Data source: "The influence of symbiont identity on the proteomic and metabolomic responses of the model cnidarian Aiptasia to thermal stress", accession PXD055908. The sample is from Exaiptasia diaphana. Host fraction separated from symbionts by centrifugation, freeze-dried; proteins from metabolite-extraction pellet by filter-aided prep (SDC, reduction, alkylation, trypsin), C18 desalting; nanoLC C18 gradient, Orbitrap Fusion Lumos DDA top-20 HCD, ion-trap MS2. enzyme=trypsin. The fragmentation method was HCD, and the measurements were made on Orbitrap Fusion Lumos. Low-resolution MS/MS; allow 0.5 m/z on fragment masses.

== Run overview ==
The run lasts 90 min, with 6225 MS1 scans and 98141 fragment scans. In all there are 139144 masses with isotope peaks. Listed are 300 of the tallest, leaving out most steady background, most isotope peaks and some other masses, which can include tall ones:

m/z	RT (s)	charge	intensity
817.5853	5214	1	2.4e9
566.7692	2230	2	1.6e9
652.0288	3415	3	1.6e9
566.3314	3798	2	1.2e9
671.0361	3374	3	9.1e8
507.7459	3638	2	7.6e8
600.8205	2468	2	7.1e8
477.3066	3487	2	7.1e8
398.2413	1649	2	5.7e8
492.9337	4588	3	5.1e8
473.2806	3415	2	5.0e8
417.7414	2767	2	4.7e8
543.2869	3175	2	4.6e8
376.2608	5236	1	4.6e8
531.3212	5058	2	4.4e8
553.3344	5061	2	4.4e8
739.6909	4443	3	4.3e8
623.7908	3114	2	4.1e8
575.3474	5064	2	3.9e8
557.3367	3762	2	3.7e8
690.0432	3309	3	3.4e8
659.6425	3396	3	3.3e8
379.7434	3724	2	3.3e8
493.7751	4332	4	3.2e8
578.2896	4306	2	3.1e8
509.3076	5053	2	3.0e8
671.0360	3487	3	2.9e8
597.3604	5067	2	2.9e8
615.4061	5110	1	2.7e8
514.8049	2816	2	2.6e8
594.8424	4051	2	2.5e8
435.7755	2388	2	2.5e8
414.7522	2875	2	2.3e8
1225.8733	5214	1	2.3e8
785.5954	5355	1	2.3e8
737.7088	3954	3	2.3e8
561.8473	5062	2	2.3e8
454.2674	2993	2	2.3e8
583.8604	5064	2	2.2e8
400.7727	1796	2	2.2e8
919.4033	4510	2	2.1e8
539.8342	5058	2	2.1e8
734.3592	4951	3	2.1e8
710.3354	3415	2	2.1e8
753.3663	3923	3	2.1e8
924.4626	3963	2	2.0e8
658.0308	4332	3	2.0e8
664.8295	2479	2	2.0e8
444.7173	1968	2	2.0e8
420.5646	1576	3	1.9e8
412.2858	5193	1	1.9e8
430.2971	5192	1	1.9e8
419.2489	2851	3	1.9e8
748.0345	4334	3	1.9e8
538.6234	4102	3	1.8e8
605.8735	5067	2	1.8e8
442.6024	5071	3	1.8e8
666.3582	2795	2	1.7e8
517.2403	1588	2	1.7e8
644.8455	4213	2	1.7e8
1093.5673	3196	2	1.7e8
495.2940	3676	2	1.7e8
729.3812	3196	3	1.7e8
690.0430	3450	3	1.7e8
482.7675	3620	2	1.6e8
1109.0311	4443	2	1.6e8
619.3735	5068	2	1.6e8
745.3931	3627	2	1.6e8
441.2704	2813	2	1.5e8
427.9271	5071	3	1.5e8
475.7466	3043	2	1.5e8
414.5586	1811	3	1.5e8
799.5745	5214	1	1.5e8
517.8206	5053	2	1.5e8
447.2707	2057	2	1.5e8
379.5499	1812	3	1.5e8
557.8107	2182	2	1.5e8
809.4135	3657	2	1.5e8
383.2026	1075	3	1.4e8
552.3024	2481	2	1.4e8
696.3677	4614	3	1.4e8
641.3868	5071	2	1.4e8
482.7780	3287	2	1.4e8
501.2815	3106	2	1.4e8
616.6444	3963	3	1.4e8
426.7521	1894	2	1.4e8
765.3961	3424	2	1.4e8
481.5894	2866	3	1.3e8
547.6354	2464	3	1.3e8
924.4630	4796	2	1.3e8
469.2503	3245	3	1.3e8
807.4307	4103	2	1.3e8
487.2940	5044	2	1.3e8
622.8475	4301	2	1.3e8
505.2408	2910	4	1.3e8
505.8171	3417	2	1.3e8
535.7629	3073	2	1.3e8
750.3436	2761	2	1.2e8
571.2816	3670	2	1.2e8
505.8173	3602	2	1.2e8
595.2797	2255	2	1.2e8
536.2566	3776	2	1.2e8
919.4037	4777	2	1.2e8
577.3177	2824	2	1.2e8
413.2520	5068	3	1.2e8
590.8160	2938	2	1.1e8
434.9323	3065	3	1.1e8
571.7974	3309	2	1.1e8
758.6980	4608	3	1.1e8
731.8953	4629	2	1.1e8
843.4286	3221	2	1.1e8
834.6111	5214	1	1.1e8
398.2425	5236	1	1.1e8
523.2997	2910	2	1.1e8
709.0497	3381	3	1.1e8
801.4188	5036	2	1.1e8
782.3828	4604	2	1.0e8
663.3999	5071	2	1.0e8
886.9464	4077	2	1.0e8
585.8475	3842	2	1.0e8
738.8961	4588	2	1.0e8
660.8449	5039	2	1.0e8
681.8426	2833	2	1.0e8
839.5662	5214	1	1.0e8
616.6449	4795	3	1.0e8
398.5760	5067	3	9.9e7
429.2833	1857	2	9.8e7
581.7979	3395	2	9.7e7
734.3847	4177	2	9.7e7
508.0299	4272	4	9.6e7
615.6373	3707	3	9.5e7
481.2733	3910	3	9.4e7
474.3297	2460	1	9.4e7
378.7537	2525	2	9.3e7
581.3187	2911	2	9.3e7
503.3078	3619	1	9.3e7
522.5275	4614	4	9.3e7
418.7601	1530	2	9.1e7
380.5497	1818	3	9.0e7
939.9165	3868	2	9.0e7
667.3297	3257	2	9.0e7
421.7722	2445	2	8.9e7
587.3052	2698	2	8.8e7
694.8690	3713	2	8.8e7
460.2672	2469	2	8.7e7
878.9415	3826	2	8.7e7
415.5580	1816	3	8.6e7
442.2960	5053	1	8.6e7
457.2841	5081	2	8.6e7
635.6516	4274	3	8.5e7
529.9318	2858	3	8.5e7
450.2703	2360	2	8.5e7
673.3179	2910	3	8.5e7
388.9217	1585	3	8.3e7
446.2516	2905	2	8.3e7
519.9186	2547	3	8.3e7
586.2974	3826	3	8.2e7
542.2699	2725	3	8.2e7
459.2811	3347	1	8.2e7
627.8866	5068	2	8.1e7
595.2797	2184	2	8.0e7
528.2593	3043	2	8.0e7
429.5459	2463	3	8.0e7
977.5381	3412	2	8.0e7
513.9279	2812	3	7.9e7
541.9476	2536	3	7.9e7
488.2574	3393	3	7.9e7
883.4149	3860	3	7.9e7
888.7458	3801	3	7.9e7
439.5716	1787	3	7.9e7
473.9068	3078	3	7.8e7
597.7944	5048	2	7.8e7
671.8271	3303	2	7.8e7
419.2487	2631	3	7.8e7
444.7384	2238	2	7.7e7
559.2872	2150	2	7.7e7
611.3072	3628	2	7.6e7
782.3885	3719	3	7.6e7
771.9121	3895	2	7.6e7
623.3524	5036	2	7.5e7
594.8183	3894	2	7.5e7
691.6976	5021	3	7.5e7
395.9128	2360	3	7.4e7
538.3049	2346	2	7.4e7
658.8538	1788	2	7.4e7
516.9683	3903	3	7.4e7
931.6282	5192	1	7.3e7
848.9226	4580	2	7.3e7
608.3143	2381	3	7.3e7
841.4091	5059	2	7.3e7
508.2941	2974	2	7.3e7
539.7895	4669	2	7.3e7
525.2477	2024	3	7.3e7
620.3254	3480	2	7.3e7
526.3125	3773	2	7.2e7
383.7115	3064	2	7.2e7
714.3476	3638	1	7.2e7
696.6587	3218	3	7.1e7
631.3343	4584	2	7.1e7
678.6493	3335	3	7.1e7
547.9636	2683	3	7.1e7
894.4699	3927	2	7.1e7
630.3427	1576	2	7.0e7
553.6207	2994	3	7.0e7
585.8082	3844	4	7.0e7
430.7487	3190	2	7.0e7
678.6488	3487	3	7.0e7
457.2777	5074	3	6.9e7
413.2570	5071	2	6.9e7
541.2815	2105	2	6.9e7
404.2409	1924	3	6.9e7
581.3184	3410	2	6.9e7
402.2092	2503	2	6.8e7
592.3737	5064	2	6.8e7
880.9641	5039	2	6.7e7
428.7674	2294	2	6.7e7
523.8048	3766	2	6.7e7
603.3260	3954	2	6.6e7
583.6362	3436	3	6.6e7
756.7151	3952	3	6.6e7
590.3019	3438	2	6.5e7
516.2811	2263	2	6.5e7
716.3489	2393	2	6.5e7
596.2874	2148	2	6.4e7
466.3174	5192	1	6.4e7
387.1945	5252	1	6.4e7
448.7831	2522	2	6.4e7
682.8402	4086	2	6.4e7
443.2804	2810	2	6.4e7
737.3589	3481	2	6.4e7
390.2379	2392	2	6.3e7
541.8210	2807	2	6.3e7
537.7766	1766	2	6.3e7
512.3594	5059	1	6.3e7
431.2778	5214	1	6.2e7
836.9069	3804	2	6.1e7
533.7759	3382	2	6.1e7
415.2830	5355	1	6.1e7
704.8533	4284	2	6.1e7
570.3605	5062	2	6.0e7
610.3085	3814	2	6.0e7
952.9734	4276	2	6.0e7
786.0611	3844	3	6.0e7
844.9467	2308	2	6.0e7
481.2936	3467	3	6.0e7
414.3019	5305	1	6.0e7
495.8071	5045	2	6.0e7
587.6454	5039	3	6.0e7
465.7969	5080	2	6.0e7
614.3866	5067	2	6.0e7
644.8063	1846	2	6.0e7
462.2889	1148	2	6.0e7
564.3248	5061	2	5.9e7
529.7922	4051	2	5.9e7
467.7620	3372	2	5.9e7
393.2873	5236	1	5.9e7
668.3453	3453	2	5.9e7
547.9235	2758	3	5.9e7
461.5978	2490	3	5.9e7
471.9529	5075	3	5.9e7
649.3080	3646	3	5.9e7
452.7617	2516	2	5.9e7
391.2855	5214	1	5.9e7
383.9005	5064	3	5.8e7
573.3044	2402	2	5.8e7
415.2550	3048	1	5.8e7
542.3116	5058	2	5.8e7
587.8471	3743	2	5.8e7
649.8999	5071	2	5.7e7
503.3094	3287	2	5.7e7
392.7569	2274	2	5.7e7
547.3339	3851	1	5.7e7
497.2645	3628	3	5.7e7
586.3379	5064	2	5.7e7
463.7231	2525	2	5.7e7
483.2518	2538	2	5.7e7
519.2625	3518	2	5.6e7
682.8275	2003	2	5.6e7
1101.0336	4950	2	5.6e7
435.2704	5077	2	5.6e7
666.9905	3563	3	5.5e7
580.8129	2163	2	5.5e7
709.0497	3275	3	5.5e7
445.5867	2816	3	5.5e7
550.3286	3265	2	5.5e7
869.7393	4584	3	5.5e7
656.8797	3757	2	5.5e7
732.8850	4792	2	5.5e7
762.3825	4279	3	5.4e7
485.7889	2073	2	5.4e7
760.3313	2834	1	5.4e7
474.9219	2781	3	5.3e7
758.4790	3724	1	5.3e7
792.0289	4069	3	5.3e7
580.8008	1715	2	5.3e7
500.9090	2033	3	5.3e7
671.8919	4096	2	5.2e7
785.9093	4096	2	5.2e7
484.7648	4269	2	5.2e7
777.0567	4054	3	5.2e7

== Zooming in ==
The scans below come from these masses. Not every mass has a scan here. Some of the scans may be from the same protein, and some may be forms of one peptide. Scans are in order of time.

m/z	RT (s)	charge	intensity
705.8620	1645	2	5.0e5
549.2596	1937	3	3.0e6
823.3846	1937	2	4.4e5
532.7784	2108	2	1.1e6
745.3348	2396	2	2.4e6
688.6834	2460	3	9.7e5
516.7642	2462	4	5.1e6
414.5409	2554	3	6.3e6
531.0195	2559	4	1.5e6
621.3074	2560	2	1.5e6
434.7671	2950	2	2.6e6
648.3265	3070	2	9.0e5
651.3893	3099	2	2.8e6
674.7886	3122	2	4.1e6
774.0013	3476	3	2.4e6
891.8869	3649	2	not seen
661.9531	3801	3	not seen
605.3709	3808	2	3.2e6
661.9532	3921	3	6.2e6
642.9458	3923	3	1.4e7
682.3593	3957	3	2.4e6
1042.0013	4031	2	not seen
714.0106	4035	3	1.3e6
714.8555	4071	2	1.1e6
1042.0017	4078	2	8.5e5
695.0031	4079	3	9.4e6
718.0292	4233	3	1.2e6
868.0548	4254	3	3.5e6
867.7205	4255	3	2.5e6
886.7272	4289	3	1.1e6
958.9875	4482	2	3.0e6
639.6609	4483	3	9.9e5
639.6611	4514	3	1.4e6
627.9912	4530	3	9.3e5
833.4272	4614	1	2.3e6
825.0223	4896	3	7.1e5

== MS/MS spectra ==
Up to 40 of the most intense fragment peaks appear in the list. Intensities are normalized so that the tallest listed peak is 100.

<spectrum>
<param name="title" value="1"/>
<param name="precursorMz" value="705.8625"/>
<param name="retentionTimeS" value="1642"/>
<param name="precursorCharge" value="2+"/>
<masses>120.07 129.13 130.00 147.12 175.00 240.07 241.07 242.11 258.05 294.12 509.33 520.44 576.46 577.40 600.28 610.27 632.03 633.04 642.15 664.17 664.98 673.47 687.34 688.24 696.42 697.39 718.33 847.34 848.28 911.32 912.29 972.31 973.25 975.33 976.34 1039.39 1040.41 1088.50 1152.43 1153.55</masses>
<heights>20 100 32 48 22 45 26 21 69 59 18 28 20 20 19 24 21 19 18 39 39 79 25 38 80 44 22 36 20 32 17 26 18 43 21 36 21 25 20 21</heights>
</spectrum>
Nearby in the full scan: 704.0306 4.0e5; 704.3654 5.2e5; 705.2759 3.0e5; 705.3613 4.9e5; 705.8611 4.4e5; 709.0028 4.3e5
Best candidate: EQIKEM[Oxidation]NQVFK with an M+1 precursor (prob. 0.99)
Source protein: EF-hand domain-containing protein (A0A913YXA9)
Fragment annotation: 147.12 y1; 294.12 y2; 911.32 y7; 1039.39 y8; 520.44 y8++; 1152.43 y9; 258.05 b2; 509.33 b8++; 129.13 y1-H2O; 240.07 b2-H2O; 610.27 b5-H2O; 600.28 a5; 1088.50 a9; 696.42 p-H2O++; 120.07 imm. F; 912.29 y7 isotope; 1040.41 y8 isotope

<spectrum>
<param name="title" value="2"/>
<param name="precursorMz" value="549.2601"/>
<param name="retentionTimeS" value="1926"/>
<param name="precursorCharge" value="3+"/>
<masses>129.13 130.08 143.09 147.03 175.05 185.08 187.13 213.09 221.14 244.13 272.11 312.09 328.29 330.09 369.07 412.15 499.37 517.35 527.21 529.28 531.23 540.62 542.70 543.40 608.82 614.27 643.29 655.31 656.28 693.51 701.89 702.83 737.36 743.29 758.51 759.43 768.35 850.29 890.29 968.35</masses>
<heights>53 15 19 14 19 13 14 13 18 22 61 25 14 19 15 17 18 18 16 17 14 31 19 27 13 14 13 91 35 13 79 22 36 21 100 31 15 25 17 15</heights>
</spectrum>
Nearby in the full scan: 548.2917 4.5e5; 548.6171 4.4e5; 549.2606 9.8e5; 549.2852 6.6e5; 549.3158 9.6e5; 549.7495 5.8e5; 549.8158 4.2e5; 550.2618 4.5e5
Best candidate: RQDVDEM[Oxidation]INAADPR (prob. 0.99)
Source protein: EF-hand domain-containing protein (A0A913YXA9)
Fragment annotation: 175.05 y1; 272.11 y2; 529.28 y5; 643.29 y6; 143.09 b2++; 499.37 b4; 614.27 b5; 743.29 b6; 890.29 b7; 129.13 a1; 543.40 p-H2O+++

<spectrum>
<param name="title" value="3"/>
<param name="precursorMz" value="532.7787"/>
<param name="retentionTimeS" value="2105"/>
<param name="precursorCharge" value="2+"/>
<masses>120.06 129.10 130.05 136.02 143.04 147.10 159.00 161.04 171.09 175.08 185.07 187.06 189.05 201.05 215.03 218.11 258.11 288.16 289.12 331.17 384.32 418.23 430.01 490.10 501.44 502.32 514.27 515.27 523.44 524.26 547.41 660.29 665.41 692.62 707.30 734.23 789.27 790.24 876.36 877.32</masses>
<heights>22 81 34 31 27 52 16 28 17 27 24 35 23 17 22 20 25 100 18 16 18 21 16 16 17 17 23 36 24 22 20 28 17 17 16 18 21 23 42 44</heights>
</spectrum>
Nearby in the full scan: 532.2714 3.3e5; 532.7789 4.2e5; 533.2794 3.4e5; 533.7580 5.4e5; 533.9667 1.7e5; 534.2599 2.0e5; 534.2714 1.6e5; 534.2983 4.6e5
Best candidate: TSSEIESLAK (prob. 0.99)
Source protein: Probable glycerol kinase (A0A913XFZ2)
Fragment annotation: 147.10 y1; 218.11 y2; 331.17 y3; 418.23 y4; 547.41 y5; 660.29 y6; 789.27 y7; 876.36 y8; 189.05 b2; 734.23 b7; 129.10 y1-H2O; 201.05 y2-NH3; 171.09 b2-H2O; 258.11 b3-H2O; 161.04 a2

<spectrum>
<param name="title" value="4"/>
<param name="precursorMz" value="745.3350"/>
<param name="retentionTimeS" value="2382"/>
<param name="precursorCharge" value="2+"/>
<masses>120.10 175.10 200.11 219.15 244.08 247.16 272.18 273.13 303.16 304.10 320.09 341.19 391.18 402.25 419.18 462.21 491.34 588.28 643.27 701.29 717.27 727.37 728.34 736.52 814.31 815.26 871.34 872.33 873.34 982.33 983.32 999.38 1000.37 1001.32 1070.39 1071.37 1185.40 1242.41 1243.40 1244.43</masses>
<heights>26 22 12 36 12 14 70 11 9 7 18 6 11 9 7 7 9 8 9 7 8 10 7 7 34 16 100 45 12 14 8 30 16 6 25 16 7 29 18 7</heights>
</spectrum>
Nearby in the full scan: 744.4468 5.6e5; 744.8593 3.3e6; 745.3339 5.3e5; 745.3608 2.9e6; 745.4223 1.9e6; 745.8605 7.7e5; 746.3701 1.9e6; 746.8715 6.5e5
Against scan 2, this peptide measures about 156.10 Da lighter. Shared peaks include that scan's y1, y2 and y6.
Best candidate: QDVDEM[Oxidation]INAADPR (prob. 0.90)
Source protein: EF-hand domain-containing protein (A0A913YXA9)
Fragment annotation: 175.10 y1; 272.18 y2; 643.27 y6; 244.08 b2; 717.27 b6-NH3; 736.52 p-H2O++

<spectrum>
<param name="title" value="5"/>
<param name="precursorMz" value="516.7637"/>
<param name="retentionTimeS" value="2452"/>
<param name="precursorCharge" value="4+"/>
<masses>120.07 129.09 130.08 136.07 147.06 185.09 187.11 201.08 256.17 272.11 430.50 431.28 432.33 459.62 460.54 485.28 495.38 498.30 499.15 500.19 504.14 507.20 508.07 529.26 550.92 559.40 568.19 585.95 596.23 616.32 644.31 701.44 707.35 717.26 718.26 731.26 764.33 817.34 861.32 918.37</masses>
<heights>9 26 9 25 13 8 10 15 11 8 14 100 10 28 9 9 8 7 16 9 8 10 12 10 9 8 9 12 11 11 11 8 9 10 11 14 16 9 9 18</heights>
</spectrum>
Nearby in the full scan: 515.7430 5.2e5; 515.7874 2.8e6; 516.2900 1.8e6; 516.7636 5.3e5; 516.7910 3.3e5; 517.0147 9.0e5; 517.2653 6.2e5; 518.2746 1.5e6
Best candidate: DRPNIKPWYYSDERPK (prob. 0.99)
Source protein: Glutathione S-transferase (A0A913XSU7)
Fragment annotation: 147.06 y1; 529.26 y4; 644.31 y5; 731.26 y6; 272.11 b2; 185.09 b3++; 596.23 b5; 504.14 b8++; 585.95 b9++; 129.09 y1-H2O; 707.35 b6-NH3; 495.38 b8-H2O++; 136.07 imm. Y

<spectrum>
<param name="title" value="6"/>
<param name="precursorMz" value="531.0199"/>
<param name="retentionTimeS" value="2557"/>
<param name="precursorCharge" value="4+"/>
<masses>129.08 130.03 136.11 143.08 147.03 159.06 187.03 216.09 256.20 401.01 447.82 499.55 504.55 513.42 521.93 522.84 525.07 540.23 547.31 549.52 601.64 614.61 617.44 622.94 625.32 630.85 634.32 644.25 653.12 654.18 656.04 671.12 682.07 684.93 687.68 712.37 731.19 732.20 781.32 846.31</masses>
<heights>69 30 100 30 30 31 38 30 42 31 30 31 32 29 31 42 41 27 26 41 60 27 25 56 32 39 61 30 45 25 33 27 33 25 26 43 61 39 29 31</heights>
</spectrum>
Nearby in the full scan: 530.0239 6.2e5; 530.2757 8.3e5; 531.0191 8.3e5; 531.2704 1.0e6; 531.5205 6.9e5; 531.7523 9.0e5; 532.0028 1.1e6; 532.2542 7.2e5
Best candidate: D[Carbamidomethyl]RPNIKPWYYSDERPK (prob. 0.25) / [Carbamidomethyl]-DRPNIKPWYYSDERPK (prob. 0.10)
The peaks do not settle the modification site.
Source protein: Glutathione S-transferase (A0A913XSU7), if the peptide is right
Fragment annotation for the leading candidate: 147.03 y1; 644.25 y5; 731.19 y6; 671.12 y10++; 540.23 b4; 653.12 b5; 781.32 b6; 614.61 b9++; 447.82 y7++ or y10+++; 136.11 imm. Y; 159.06 imm. W; 654.18 b5 isotope

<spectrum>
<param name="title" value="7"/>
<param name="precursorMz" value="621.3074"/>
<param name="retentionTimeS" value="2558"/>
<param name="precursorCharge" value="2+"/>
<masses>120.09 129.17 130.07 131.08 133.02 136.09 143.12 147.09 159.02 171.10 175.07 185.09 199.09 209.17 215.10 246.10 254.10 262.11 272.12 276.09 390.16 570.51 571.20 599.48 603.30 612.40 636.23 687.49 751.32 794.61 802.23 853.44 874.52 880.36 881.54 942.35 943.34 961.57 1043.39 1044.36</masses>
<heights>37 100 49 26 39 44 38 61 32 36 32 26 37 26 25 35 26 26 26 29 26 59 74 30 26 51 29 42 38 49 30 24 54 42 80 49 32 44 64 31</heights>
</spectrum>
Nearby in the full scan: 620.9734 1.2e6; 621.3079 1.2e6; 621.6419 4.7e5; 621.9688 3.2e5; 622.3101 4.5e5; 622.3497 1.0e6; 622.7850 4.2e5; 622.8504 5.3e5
Best candidate: TPYEDVFKDK (prob. 0.99)
Source protein: Glutathione S-transferase (A0A913XSU7)
Fragment annotation: 147.09 y1; 262.11 y2; 390.16 y3; 636.23 y5; 751.32 y6; 880.36 y7; 1043.39 y8; 571.20 y9++; 199.09 b2; 171.10 a2; 612.40 p-H2O++; 120.09 imm. F; 136.09 imm. Y; 1044.36 y8 isotope

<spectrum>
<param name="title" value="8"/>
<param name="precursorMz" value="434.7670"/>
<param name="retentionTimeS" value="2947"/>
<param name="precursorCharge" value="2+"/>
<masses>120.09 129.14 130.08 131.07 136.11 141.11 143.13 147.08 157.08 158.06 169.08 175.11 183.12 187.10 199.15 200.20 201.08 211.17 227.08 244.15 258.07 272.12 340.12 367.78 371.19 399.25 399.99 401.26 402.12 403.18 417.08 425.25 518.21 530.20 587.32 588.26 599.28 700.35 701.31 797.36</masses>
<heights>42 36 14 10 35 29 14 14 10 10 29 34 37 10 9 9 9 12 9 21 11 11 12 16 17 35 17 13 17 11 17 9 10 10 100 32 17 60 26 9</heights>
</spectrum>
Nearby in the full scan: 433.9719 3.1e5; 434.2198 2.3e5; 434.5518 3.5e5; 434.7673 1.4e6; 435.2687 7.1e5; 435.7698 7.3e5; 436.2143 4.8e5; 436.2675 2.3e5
Best candidate: APIGELLR (prob. 0.99)
Source protein: AP-3 complex subunit beta (A0A913Y403)
Fragment annotation: 175.11 y1; 401.26 y3; 530.20 y4; 587.32 y5; 700.35 y6; 797.36 y7; 399.25 y7++; 169.08 b2; 157.08 y1-H2O; 141.11 a2; 588.26 y5 isotope; 701.31 y6 isotope

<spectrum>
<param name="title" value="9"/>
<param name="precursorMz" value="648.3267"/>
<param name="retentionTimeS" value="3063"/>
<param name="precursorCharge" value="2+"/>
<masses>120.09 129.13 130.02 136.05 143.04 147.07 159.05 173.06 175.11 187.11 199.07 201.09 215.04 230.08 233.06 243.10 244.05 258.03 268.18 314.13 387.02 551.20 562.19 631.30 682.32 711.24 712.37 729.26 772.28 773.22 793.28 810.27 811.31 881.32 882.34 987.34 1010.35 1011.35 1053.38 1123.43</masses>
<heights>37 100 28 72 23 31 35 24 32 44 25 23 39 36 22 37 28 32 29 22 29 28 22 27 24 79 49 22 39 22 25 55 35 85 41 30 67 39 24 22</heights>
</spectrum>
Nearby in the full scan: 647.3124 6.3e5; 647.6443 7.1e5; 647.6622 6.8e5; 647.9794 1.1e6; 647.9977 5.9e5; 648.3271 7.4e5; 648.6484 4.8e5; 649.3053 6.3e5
Best candidate: ATLEAVC[Carbamidomethyl]FQTR (prob. 0.99)
Source protein: Probable glycerol kinase (A0A913XFZ2)
Fragment annotation: 175.11 y1; 551.20 y4; 711.24 y5; 810.27 y6; 881.32 y7; 1010.35 y8; 1123.43 y9; 562.19 y9++; 173.06 b2; 793.28 y6-NH3; 268.18 b3-H2O; 258.03 a3; 387.02 y3-NH3 or a4; 120.09 imm. F; 811.31 y6 isotope; 882.34 y7 isotope; 1011.35 y8 isotope

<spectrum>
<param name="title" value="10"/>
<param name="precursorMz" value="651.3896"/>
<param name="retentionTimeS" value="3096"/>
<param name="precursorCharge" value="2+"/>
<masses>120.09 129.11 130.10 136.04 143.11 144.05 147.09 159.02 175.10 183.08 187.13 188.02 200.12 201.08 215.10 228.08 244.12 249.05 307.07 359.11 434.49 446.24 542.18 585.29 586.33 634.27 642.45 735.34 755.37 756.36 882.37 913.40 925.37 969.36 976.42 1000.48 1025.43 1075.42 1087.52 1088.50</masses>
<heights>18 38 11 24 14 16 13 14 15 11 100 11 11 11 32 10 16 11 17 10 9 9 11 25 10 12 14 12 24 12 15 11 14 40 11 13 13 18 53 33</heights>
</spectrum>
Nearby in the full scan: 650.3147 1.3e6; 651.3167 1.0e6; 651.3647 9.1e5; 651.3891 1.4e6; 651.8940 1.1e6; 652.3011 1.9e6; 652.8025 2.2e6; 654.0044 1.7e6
Best candidate: TISSGTPVLVTVK (prob. 0.99)
Source protein: AP-3 complex subunit beta (A0A913Y403)
Fragment annotation: 147.09 y1; 446.24 y4; 755.37 y7; 913.40 y9; 1000.48 y10; 1087.52 y11; 215.10 b2; 129.11 y1-H2O; 228.08 y2-H2O; 542.18 y5-NH3; 187.13 a2; 642.45 p-H2O++; 756.36 y7 isotope; 1088.50 y11 isotope

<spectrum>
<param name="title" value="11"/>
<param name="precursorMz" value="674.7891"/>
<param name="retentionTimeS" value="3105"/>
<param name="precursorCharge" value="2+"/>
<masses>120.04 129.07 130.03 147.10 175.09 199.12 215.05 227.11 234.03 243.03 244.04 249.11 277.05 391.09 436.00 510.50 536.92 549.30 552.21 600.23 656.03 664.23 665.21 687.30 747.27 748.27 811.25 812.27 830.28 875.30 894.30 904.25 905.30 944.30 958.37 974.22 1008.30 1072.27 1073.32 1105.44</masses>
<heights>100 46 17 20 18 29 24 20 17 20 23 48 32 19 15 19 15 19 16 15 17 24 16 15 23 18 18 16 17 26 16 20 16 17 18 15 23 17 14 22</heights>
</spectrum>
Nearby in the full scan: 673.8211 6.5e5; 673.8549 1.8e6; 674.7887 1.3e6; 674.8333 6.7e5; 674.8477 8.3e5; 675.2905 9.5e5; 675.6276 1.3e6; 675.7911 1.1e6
Best candidate: FENFM[Oxidation]DLM[Oxidation]NR (prob. 0.99)
Source protein: EF-hand domain-containing protein (A0A913YXA9)
Fragment annotation: 175.09 y1; 436.00 y3; 549.30 y4; 664.23 y5; 811.25 y6; 958.37 y7; 1072.27 y8; 536.92 y8++; 277.05 b2; 391.09 b3; 249.11 a2

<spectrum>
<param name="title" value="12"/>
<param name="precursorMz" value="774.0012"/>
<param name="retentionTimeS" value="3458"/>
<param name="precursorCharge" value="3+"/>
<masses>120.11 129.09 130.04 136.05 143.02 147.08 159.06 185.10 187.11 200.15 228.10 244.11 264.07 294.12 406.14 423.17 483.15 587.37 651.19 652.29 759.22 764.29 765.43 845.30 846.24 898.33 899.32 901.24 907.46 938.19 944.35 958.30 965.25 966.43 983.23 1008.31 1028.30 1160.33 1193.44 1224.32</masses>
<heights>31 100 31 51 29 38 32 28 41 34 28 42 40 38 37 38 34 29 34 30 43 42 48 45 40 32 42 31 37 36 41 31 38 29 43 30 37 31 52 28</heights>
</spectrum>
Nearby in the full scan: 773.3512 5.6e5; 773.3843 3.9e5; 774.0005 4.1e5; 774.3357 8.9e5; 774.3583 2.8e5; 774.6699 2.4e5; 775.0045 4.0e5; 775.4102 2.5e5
Best candidate: M[Oxidation]FDKDGDGTIDTDELEEVM[Oxidation]K (prob. 0.90)
Source protein: EF-hand domain-containing protein (A0A913YXA9)
Fragment annotation: 147.08 y1; 294.12 y2; 651.19 y5; 764.29 y6; 1008.31 y8; 1224.32 y10; 983.23 b9; 129.09 y1-H2O; 965.25 b9-H2O; 120.11 imm. F; 966.43 b9-H2O isotope

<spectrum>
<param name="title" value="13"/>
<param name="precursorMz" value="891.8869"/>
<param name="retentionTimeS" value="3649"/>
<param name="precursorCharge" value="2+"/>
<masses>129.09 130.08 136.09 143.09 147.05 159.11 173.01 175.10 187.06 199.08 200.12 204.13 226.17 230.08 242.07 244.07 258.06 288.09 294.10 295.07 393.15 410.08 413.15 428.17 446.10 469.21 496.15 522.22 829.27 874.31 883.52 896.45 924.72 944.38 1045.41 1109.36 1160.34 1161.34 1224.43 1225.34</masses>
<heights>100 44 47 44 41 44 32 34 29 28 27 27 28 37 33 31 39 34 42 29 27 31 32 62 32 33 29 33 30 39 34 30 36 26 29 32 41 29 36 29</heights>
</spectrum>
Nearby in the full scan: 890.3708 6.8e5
Relative to scan 12, the neutral mass is about 537.22 Da lighter. Shared peaks include scan 12's y1, y2 and y10. Moved by the same mass: scan 12's b9 to 446.10 (b5 here).
Best candidate: DGDGTIDTDELEEVM[Oxidation]K (prob. 0.99)
Source protein: EF-hand domain-containing protein (A0A913YXA9)
Fragment annotation: 147.05 y1; 294.10 y2; 393.15 y3; 522.22 y4; 1109.36 y9; 1224.43 y10; 173.01 b2; 288.09 b3; 446.10 b5; 129.09 y1-H2O; 428.17 b5-H2O; 496.15 y8-H2O++ or y8-NH3++; 1225.34 y10 isotope

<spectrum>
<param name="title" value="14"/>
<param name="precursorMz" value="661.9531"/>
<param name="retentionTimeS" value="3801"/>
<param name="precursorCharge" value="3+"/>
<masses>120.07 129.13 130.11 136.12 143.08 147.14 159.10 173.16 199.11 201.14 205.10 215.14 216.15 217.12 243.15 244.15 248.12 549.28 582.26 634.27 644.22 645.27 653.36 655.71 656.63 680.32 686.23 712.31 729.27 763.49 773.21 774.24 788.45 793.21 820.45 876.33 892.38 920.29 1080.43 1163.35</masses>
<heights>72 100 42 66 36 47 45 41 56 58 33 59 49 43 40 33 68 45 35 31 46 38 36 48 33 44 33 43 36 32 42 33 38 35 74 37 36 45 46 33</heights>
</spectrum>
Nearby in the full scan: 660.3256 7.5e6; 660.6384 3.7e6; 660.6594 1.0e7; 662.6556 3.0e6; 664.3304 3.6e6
Best candidate: AGSESEIM[Oxidation]D[Carbamidomethyl]AFSHWDTK (prob. 0.70)
Source protein: EF-hand domain-containing protein (A0A913YXA9), if the peptide is right
Fragment annotation: 147.14 y1; 248.12 y2; 549.28 y4; 686.23 y5; 920.29 y7; 582.26 y9++; 655.71 y10++; 712.31 y11++; 820.45 y13++; 129.13 b2 or y1-H2O; 120.07 imm. F; 159.10 imm. W

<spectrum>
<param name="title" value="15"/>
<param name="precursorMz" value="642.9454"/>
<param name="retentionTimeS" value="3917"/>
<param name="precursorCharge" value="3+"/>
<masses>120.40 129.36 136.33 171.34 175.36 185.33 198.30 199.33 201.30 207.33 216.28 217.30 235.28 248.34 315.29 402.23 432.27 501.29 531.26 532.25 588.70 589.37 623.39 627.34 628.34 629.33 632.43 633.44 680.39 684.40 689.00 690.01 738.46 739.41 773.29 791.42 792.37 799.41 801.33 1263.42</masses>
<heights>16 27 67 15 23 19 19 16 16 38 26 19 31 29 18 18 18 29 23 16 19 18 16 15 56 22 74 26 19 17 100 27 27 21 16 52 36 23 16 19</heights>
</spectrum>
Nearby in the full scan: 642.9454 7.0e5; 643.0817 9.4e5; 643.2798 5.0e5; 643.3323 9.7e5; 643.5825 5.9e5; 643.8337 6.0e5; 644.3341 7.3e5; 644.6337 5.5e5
Best candidate: AGSESEIM[Oxidation]DAFSHWDTK (prob. 0.99)
Source protein: EF-hand domain-containing protein (A0A913YXA9)
Fragment annotation: 248.34 y2; 773.29 y6; 627.34 y10++; 216.28 b3; 432.27 b5; 531.26 y4-H2O; 198.30 b3-H2O; 402.23 b8-H2O++; 129.36 b2 or y1-H2O; 120.40 imm. F

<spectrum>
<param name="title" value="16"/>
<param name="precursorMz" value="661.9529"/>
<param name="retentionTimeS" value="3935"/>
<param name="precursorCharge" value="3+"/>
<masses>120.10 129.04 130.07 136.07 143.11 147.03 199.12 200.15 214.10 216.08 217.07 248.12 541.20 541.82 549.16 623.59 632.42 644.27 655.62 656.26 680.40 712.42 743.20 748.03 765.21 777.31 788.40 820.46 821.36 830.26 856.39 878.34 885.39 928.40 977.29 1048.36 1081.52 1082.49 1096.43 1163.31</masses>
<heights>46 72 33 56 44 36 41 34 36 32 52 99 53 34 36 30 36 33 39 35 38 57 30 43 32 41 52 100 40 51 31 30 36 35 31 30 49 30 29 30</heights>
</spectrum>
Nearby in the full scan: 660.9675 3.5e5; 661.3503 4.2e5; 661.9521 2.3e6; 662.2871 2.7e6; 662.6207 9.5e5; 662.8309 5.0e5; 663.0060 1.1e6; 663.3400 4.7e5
Relative to scan 15, the neutral mass is about 57.02 Da heavier. Shared peaks include scan 15's b3 and y2. Moved by the same mass: that scan's y6 to 830.26.
Best candidate: AGSESEIM[Oxidation]DAFSH[Carbamidomethyl]WDTK (prob. 0.85)
Source protein: EF-hand domain-containing protein (A0A913YXA9)
Fragment annotation: 147.03 y1; 248.12 y2; 549.16 y4; 743.20 y5; 830.26 y6; 977.29 y7; 1048.36 y8; 1163.31 y9; 712.42 y11++; 777.31 y12++; 820.46 y13++; 928.40 y15++; 129.04 b2; 216.08 b3; 120.10 imm. F

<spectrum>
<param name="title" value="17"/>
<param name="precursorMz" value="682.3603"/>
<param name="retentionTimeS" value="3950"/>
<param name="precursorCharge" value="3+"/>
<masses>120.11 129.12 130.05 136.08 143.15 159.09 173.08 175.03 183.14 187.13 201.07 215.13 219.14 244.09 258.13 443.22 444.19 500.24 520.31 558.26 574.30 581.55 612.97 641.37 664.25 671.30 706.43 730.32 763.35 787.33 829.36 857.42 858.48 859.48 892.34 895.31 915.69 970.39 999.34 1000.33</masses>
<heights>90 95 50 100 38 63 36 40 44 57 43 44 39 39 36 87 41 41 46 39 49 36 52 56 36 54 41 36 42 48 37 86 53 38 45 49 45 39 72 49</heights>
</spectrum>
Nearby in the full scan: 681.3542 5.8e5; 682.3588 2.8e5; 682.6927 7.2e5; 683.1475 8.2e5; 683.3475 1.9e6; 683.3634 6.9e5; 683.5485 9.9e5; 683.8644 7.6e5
Best candidate: LTNNDIEQM[Oxidation]ISVLDPAKK (prob. 0.90)
Source protein: EF-hand domain-containing protein (A0A913YXA9)
Fragment annotation: 558.26 y5; 857.42 y8; 215.13 b2; 187.13 a2; 443.22 y4 or b4; 671.30 b6 or y6; 858.48 y8 isotope

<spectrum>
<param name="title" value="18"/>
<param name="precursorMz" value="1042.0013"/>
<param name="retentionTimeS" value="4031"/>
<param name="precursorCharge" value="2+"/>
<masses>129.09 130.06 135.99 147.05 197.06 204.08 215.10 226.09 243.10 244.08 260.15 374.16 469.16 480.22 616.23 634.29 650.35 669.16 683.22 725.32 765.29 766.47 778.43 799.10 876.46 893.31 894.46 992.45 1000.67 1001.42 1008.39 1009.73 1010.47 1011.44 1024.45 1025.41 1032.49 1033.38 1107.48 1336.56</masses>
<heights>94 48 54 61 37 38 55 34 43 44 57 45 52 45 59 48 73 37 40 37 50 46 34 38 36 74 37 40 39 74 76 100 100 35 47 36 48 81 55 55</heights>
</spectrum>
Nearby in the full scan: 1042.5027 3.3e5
Best candidate: ELEDM[Oxidation]INDVDKDGLGYIK (prob. 0.99)
Source protein: EF-hand domain-containing protein (A0A913YXA9)
Fragment annotation: 147.05 y1; 260.15 y2; 480.22 y4; 650.35 y6; 765.29 y7; 893.31 y8; 1008.39 y9; 1107.48 y10; 1336.56 y12; 725.32 y13++; 799.10 y14++; 243.10 b2; 634.29 b5; 129.09 y1-H2O; 469.16 b4-H2O; 616.23 b5-H2O; 215.10 a2; 135.99 imm. Y; 894.46 y8 isotope

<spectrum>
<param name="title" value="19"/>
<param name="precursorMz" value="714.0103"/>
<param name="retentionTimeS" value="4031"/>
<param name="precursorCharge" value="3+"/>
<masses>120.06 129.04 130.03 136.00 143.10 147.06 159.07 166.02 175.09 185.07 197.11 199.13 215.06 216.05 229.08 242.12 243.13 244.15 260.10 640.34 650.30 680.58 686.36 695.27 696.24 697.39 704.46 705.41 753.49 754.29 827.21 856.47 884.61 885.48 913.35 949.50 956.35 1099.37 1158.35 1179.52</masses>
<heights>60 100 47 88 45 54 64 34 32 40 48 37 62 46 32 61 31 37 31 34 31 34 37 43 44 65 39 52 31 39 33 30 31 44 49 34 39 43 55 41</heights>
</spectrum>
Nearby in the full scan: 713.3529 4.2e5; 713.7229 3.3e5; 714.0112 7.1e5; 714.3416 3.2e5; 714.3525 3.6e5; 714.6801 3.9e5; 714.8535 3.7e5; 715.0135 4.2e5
Best candidate: ELEDM[Oxidation]INDVDKD[Carbamidomethyl]GLGYIK (prob. 0.25) / ELEDM[Oxidation]INDVD[Carbamidomethyl]KDGLGYIK (prob. 0.20) / ELEDM[Oxidation]IND[Carbamidomethyl]VDKDGLGYIK (prob. 0.20)
The peaks do not settle the modification site.
Source protein: EF-hand domain-containing protein (A0A913YXA9), if the peptide is right
Fragment annotation for the leading candidate: 147.06 y1; 260.10 y2; 650.30 y6; 640.34 y11++; 697.39 y12++; 754.29 y13++; 949.50 y16++; 129.04 y1-H2O; 242.12 y2-H2O; 215.06 a2; 136.00 imm. Y

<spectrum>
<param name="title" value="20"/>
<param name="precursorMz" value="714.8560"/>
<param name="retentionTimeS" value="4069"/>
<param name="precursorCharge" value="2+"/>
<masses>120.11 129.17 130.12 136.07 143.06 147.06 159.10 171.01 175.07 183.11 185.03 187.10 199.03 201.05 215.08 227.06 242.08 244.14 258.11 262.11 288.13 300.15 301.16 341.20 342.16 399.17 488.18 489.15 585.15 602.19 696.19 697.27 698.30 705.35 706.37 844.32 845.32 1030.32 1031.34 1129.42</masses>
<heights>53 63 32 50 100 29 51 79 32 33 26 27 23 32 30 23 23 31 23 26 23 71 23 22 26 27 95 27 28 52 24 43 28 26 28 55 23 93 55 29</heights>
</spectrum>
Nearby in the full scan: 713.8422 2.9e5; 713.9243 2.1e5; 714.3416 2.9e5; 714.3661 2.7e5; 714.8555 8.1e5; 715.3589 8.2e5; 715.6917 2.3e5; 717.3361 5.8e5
Best candidate: GIEVWELNPEDK (prob. 0.99)
Source protein: Probable glycerol kinase (A0A913XFZ2)
Fragment annotation: 147.06 y1; 262.11 y2; 488.18 y4; 602.19 y5; 844.32 y7; 1030.32 y8; 1129.42 y9; 171.01 b2; 300.15 b3; 399.17 b4; 696.19 b6-H2O; 143.06 a2; 585.15 b5 or y5-NH3; 159.10 imm. W; 489.15 y4 isotope; 845.32 y7 isotope; 1031.34 y8 isotope

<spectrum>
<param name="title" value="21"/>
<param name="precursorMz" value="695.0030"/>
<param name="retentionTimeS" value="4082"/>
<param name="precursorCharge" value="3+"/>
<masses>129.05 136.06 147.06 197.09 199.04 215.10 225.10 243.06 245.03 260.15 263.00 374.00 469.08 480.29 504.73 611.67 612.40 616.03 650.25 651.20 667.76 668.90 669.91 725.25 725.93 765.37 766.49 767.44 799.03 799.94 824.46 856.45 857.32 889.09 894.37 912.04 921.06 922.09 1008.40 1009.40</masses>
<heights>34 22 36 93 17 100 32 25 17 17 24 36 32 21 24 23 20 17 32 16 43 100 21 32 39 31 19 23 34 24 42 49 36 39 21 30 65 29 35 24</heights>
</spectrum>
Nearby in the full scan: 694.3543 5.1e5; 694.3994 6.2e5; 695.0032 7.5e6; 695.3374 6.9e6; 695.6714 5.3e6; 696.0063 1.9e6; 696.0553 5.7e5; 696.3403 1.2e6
Same neutral mass as scan 18, at another charge. The peaks in common include that scan's y1, y2, y4, y6, y7, y9, y13++ and y14++.
Best candidate: ELEDM[Oxidation]INDVDKDGLGYIK (prob. 0.99)
Source protein: EF-hand domain-containing protein (A0A913YXA9)
Fragment annotation: 147.06 y1; 260.15 y2; 480.29 y4; 650.25 y6; 765.37 y7; 1008.40 y9; 504.73 y9++; 611.67 y11++; 668.90 y12++; 725.25 y13++; 799.03 y14++; 856.45 y15++; 921.06 y16++; 243.06 b2; 129.05 y1-H2O; 225.10 b2-H2O; 215.10 a2; 136.06 imm. Y; 651.20 y6 isotope; 766.49 y7 isotope; 1009.40 y9 isotope

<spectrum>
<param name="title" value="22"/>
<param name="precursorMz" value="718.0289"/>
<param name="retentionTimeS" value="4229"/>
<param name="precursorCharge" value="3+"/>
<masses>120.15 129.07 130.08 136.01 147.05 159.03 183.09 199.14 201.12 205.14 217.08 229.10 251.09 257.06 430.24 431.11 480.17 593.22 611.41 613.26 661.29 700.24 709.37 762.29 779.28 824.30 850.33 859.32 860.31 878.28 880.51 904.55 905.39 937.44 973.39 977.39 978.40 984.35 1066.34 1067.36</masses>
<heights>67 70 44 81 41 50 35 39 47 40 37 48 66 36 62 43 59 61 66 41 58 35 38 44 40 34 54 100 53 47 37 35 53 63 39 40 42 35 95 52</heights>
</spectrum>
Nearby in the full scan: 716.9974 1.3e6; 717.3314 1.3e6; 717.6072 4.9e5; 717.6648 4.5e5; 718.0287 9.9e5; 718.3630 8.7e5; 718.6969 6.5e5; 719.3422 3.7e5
Best candidate: DNLHIWATDINPTAVENTK (prob. 0.99)
Source protein: Methyltransferase domain-containing protein (A0A913XWS8)
Fragment annotation: 147.05 y1; 661.29 y6; 762.29 y7; 859.32 y8; 973.39 y9; 905.39 y16++; 480.17 b4; 593.22 b5; 779.28 b6; 850.33 b7; 1066.34 b9; 129.07 y1-H2O; 159.03 imm. W; 860.31 y8 isotope; 1067.36 b9 isotope

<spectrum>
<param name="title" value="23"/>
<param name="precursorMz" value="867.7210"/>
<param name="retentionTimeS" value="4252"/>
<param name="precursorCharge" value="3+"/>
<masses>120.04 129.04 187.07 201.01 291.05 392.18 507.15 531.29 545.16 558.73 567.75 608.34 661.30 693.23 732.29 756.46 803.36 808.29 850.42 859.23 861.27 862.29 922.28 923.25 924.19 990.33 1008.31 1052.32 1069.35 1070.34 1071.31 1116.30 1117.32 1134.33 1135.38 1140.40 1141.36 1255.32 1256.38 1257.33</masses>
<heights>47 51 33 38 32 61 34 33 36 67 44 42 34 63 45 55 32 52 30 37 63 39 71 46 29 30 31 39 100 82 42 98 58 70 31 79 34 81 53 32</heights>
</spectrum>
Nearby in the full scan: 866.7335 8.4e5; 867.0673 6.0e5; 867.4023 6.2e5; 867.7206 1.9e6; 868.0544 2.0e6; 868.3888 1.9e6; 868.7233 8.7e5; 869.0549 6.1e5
Best candidate: KM[Oxidation]QQEAEEGSVLDAFNDWDTSGK (prob. 0.99)
Source protein: EF-hand domain-containing protein (A0A913YXA9)
Fragment annotation: 291.05 y3; 392.18 y4; 507.15 y5; 693.23 y6; 808.29 y7; 922.28 y8; 1069.35 y9; 1140.40 y10; 1255.32 y11; 661.30 b5; 732.29 b6; 861.27 b7; 990.33 b8; 1134.33 b10; 567.75 b10++; 129.04 y1-H2O; 120.04 imm. F; 862.29 b7 isotope; 923.25 y8 isotope; 1070.34 y9 isotope; 1135.38 b10 isotope; 1141.36 y10 isotope; 1256.38 y11 isotope

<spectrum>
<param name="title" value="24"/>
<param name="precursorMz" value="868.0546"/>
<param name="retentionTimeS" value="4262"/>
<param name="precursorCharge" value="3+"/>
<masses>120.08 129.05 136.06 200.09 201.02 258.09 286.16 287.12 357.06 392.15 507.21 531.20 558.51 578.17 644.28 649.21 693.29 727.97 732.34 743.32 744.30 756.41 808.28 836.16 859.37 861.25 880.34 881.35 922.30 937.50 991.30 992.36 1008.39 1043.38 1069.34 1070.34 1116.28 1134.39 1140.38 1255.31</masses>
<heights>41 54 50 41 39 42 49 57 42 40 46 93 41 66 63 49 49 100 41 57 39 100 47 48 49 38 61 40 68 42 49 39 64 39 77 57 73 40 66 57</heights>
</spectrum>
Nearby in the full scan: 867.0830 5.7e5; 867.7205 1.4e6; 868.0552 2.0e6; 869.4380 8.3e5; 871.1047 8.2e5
Best candidate: KM[Oxidation]QQEAEEGSVLDAFNDWDTSGK with an M+1 precursor (prob. 0.99)
Source protein: EF-hand domain-containing protein (A0A913YXA9)
Fragment annotation: 392.15 y4; 507.21 y5; 693.29 y6; 808.28 y7; 922.30 y8; 1069.34 y9; 1140.38 y10; 1255.31 y11; 732.34 b6; 861.25 b7; 1134.39 b10; 129.05 y1-H2O; 258.09 b2-H2O; 120.08 imm. F; 1070.34 y9 isotope

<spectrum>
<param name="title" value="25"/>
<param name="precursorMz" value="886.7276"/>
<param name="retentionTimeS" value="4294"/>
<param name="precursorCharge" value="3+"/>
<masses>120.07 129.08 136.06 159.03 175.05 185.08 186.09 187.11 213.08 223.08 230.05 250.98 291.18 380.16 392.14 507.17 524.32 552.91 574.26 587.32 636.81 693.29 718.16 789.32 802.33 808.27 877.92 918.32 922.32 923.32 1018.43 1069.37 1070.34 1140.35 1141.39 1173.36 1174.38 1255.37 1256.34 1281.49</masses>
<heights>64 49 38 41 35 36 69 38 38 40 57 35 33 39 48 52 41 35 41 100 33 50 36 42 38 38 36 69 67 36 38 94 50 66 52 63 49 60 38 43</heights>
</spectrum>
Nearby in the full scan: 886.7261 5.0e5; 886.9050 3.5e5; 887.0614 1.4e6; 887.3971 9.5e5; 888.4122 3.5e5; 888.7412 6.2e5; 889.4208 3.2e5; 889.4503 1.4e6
Against scan 23, this peptide measures about 57.02 Da heavier. Shared peaks include scan 23's y4, y5, y6, y7, y8, y9, y10 and y11. Moved by the same mass: scan 23's b5 to 718.16, b6 to 789.32, b7 to 918.32.
Best candidate: [Carbamidomethyl]-KM[Oxidation]QQEAEEGSVLDAFNDWDTSGK (prob. 0.60) / KM[Oxidation]QQE[Carbamidomethyl]AEEGSVLDAFNDWDTSGK (prob. 0.20)
The peaks do not settle the modification site.
Source protein: EF-hand domain-containing protein (A0A913YXA9)
Fragment annotation for the leading candidate: 291.18 y3; 392.14 y4; 507.17 y5; 693.29 y6; 808.27 y7; 922.32 y8; 1069.37 y9; 1140.35 y10; 1255.37 y11; 186.09 b1; 718.16 b5; 789.32 b6; 918.32 b7; 524.32 b8++; 552.91 b9++; 129.08 y1-H2O; 120.07 imm. F; 159.03 imm. W; 923.32 y8 isotope; 1070.34 y9 isotope; 1141.39 y10 isotope; 1256.34 y11 isotope

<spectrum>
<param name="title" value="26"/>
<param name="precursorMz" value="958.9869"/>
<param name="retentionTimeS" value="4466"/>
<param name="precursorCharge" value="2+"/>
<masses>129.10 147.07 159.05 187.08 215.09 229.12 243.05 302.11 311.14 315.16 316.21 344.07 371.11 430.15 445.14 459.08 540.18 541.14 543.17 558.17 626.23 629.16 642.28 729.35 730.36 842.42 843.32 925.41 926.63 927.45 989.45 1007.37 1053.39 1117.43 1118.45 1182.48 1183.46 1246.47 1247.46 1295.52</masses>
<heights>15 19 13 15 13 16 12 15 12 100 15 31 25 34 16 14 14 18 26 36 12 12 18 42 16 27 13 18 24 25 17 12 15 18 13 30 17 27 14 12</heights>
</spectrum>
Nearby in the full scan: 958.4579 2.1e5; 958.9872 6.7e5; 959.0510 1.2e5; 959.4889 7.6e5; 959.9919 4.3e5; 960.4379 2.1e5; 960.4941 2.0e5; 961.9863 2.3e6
Against scan 17, this peptide measures about 128.10 Da lighter. Shared peaks include that scan's b2. Shifted by that mass: that scan's y5 to 430.15 (y4 here), y8 to 729.35 (y7 here).
Best candidate: LTNNDIEQM[Oxidation]ISVLDPAK (prob. 0.99)
Source protein: EF-hand domain-containing protein (A0A913YXA9)
Fragment annotation: 147.07 y1; 315.16 y3; 430.15 y4; 543.17 y5; 642.28 y6; 729.35 y7; 842.42 y8; 989.45 y9; 1117.43 y10; 1246.47 y11; 215.09 b2; 558.17 b5; 129.10 y1-H2O; 311.14 b3-H2O; 540.18 b5-H2O; 541.14 b5-NH3; 187.08 a2; 730.36 y7 isotope; 843.32 y8 isotope; 1118.45 y10 isotope; 1247.46 y11 isotope

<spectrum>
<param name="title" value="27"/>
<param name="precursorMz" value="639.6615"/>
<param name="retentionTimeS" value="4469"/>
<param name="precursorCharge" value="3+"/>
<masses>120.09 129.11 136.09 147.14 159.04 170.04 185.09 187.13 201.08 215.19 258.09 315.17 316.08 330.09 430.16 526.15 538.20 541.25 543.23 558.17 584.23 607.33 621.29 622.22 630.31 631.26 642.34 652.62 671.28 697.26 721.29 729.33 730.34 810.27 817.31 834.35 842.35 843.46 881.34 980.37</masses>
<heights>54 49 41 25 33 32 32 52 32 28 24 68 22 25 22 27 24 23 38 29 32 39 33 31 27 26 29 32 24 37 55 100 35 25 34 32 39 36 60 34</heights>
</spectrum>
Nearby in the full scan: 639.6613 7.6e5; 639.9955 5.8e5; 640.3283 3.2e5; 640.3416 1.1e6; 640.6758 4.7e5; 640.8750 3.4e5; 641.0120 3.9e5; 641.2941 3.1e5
The same neutral mass as scan 26, at another charge and at about the same time. Shared peaks include scan 26's b5, y1, y3, y4, y5, y6, y7 and y8.
Best candidate: LTNNDIEQM[Oxidation]ISVLDPAK (prob. 0.99)
Source protein: EF-hand domain-containing protein (A0A913YXA9)
Fragment annotation: 147.14 y1; 315.17 y3; 430.16 y4; 543.23 y5; 642.34 y6; 729.33 y7; 842.35 y8; 215.19 b2; 558.17 b5; 671.28 b6; 538.20 b9++; 129.11 y1-H2O; 526.15 y5-NH3; 541.25 b5-NH3; 187.13 a2; 730.34 y7 isotope

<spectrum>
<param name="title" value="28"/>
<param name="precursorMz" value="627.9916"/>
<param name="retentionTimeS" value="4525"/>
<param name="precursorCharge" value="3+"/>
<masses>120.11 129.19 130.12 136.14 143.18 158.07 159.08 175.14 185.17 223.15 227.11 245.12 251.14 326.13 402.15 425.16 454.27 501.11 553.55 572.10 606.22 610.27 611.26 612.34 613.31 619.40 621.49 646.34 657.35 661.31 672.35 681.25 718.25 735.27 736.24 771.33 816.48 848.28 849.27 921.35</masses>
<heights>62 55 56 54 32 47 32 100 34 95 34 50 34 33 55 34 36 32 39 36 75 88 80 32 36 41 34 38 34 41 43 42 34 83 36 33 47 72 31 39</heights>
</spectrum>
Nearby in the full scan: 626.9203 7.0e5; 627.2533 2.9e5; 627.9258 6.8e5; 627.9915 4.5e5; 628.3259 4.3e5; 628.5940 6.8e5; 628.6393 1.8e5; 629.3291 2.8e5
Best candidate: SYVDKIQSILEQESSR (prob. 0.90)
Source protein: Uncharacterized protein (A0A913YQZ3)
Fragment annotation: 175.14 y1; 606.22 y5; 735.27 y6; 848.28 y7; 816.48 y14++; 251.14 b2; 921.35 b8; 223.15 a2; 136.14 imm. Y; 736.24 y6 isotope; 849.27 y7 isotope

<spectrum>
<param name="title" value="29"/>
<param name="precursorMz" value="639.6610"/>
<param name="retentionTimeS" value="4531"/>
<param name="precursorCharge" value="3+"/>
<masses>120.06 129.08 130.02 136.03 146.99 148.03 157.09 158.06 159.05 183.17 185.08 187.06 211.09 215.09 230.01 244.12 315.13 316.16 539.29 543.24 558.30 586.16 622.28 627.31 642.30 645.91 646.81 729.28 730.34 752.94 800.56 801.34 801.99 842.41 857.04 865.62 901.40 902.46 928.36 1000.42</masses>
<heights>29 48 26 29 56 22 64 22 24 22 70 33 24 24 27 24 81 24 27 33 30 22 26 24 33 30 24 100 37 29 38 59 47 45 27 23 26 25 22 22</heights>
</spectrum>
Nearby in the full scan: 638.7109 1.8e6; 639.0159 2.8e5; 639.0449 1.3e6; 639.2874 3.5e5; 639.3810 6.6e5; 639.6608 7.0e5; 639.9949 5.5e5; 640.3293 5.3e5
Same precursor as scan 27. Shared peaks include scan 27's b2, b5, y1, y3, y5, y6, y7 and y8.
Best candidate: LTNNDIEQM[Oxidation]ISVLDPAK (prob. 0.99)
Source protein: EF-hand domain-containing protein (A0A913YXA9)
Fragment annotation: 146.99 y1; 315.13 y3; 543.24 y5; 642.30 y6; 729.28 y7; 842.41 y8; 215.09 b2; 558.30 b5; 928.36 b8; 801.99 b14++; 129.08 y1-H2O; 187.06 a2; 730.34 y7 isotope

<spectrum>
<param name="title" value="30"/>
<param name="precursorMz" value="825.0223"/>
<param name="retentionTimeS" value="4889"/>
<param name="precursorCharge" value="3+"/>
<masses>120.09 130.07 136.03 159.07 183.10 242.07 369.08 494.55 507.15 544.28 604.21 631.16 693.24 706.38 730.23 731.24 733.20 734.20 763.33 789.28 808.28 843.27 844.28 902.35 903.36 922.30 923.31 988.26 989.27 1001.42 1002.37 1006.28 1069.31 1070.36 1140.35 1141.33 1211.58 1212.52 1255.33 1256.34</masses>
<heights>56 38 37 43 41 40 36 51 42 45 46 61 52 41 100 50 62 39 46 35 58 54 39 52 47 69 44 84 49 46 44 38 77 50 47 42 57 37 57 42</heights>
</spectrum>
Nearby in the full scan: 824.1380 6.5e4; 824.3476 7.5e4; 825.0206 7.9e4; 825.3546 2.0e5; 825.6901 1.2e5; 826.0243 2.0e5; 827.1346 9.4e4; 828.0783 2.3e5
Relative to scan 23, this peptide measures about 128.10 Da lighter. The peaks in common include that scan's y5, y6, y7, y8, y9, y10 and y11. Moved by the same mass: scan 23's b6 to 604.21 (b5 here), b7 to 733.20 (b6 here), b10 to 1006.28 (b9 here).
Best candidate: M[Oxidation]QQEAEEGSVLDAFNDWDTSGK (prob. 0.90)
Source protein: EF-hand domain-containing protein (A0A913YXA9)
Fragment annotation: 507.15 y5; 693.24 y6; 808.28 y7; 922.30 y8; 1069.31 y9; 1140.35 y10; 1255.33 y11; 604.21 b5; 733.20 b6; 1006.28 b9; 988.26 b9-H2O; 120.09 imm. F; 159.07 imm. W; 734.20 b6 isotope; 923.31 y8 isotope; 989.27 b9-H2O isotope; 1070.36 y9 isotope; 1141.33 y10 isotope; 1256.34 y11 isotope

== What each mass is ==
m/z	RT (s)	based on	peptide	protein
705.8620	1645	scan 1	EQIKEM[Oxidation]NQVFK with an M+1 precursor	EF-hand domain-containing protein (A0A913YXA9)
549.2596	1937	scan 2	RQDVDEM[Oxidation]INAADPR	EF-hand domain-containing protein (A0A913YXA9)
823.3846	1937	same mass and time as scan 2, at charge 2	RQDVDEM[Oxidation]INAADPR	EF-hand domain-containing protein (A0A913YXA9)
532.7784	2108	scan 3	TSSEIESLAK	Probable glycerol kinase (A0A913XFZ2)
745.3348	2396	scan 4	QDVDEM[Oxidation]INAADPR	EF-hand domain-containing protein (A0A913YXA9)
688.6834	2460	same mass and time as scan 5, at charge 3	DRPNIKPWYYSDERPK	Glutathione S-transferase (A0A913XSU7)
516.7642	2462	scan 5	DRPNIKPWYYSDERPK	Glutathione S-transferase (A0A913XSU7)
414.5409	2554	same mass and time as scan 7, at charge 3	TPYEDVFKDK	Glutathione S-transferase (A0A913XSU7)
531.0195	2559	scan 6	D[Carbamidomethyl]RPNIKPWYYSDERPK (only a guess)	Glutathione S-transferase (A0A913XSU7), if the peptide is right
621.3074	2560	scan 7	TPYEDVFKDK	Glutathione S-transferase (A0A913XSU7)
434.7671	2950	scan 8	APIGELLR	AP-3 complex subunit beta (A0A913Y403)
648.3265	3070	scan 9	ATLEAVC[Carbamidomethyl]FQTR	Probable glycerol kinase (A0A913XFZ2)
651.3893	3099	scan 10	TISSGTPVLVTVK	AP-3 complex subunit beta (A0A913Y403)
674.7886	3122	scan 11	FENFM[Oxidation]DLM[Oxidation]NR	EF-hand domain-containing protein (A0A913YXA9)
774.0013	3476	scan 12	M[Oxidation]FDKDGDGTIDTDELEEVM[Oxidation]K	EF-hand domain-containing protein (A0A913YXA9)
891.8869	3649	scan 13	DGDGTIDTDELEEVM[Oxidation]K	EF-hand domain-containing protein (A0A913YXA9)
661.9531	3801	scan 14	AGSESEIM[Oxidation]D[Carbamidomethyl]AFSHWDTK (uncertain)	EF-hand domain-containing protein (A0A913YXA9), if the peptide is right
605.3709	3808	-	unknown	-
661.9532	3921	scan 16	AGSESEIM[Oxidation]DAFSH[Carbamidomethyl]WDTK	EF-hand domain-containing protein (A0A913YXA9)
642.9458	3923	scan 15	AGSESEIM[Oxidation]DAFSHWDTK	EF-hand domain-containing protein (A0A913YXA9)
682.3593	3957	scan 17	LTNNDIEQM[Oxidation]ISVLDPAKK	EF-hand domain-containing protein (A0A913YXA9)
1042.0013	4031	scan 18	ELEDM[Oxidation]INDVDKDGLGYIK	EF-hand domain-containing protein (A0A913YXA9)
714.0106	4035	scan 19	ELEDM[Oxidation]INDVDKD[Carbamidomethyl]GLGYIK (only a guess)	EF-hand domain-containing protein (A0A913YXA9), if the peptide is right
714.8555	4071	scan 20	GIEVWELNPEDK	Probable glycerol kinase (A0A913XFZ2)
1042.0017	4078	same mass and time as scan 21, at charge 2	ELEDM[Oxidation]INDVDKDGLGYIK	EF-hand domain-containing protein (A0A913YXA9)
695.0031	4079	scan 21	ELEDM[Oxidation]INDVDKDGLGYIK	EF-hand domain-containing protein (A0A913YXA9)
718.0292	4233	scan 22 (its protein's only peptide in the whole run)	DNLHIWATDINPTAVENTK	Methyltransferase domain-containing protein (A0A913XWS8) (rests on one peptide)
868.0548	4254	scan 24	KM[Oxidation]QQEAEEGSVLDAFNDWDTSGK with an M+1 precursor	EF-hand domain-containing protein (A0A913YXA9)
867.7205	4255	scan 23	KM[Oxidation]QQEAEEGSVLDAFNDWDTSGK	EF-hand domain-containing protein (A0A913YXA9)
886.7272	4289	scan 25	[Carbamidomethyl]-KM[Oxidation]QQEAEEGSVLDAFNDWDTSGK (site uncertain)	EF-hand domain-containing protein (A0A913YXA9)
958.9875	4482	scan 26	LTNNDIEQM[Oxidation]ISVLDPAK	EF-hand domain-containing protein (A0A913YXA9)
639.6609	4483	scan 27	LTNNDIEQM[Oxidation]ISVLDPAK	EF-hand domain-containing protein (A0A913YXA9)
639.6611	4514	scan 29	LTNNDIEQM[Oxidation]ISVLDPAK	EF-hand domain-containing protein (A0A913YXA9)
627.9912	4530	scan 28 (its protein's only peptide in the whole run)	SYVDKIQSILEQESSR	Uncharacterized protein (A0A913YQZ3) (rests on one peptide)
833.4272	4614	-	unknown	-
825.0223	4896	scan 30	M[Oxidation]QQEAEEGSVLDAFNDWDTSGK	EF-hand domain-containing protein (A0A913YXA9)

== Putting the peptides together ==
- Scans 1, 2, 4, 11, 12, 13, 15, 16, 17, 18, 21, 23, 24, 25, 26, 27, 29 and 30: 12 peptides of EF-hand domain-containing protein (A0A913YXA9). These scans cover residues 78-100, 120-137, 159-189, 199-226, 230-246 and 269-282 of its 297 residues. Scans 14 and 19 may belong here too.
- Scans 3, 9 and 20: 3 peptides of Probable glycerol kinase (A0A913XFZ2). These scans cover residues 375-384, 429-439 and 502-513 of its 585 residues.
- Scans 5 and 7: 2 peptides of Glutathione S-transferase (A0A913XSU7). These scans cover residues 31-40 and 211-226 of its 232 residues. Scan 6 may belong here too.
- Scans 8 and 10: 2 peptides of AP-3 complex subunit beta (A0A913Y403). These scans cover residues 942-949 and 1015-1027 of its 1059 residues.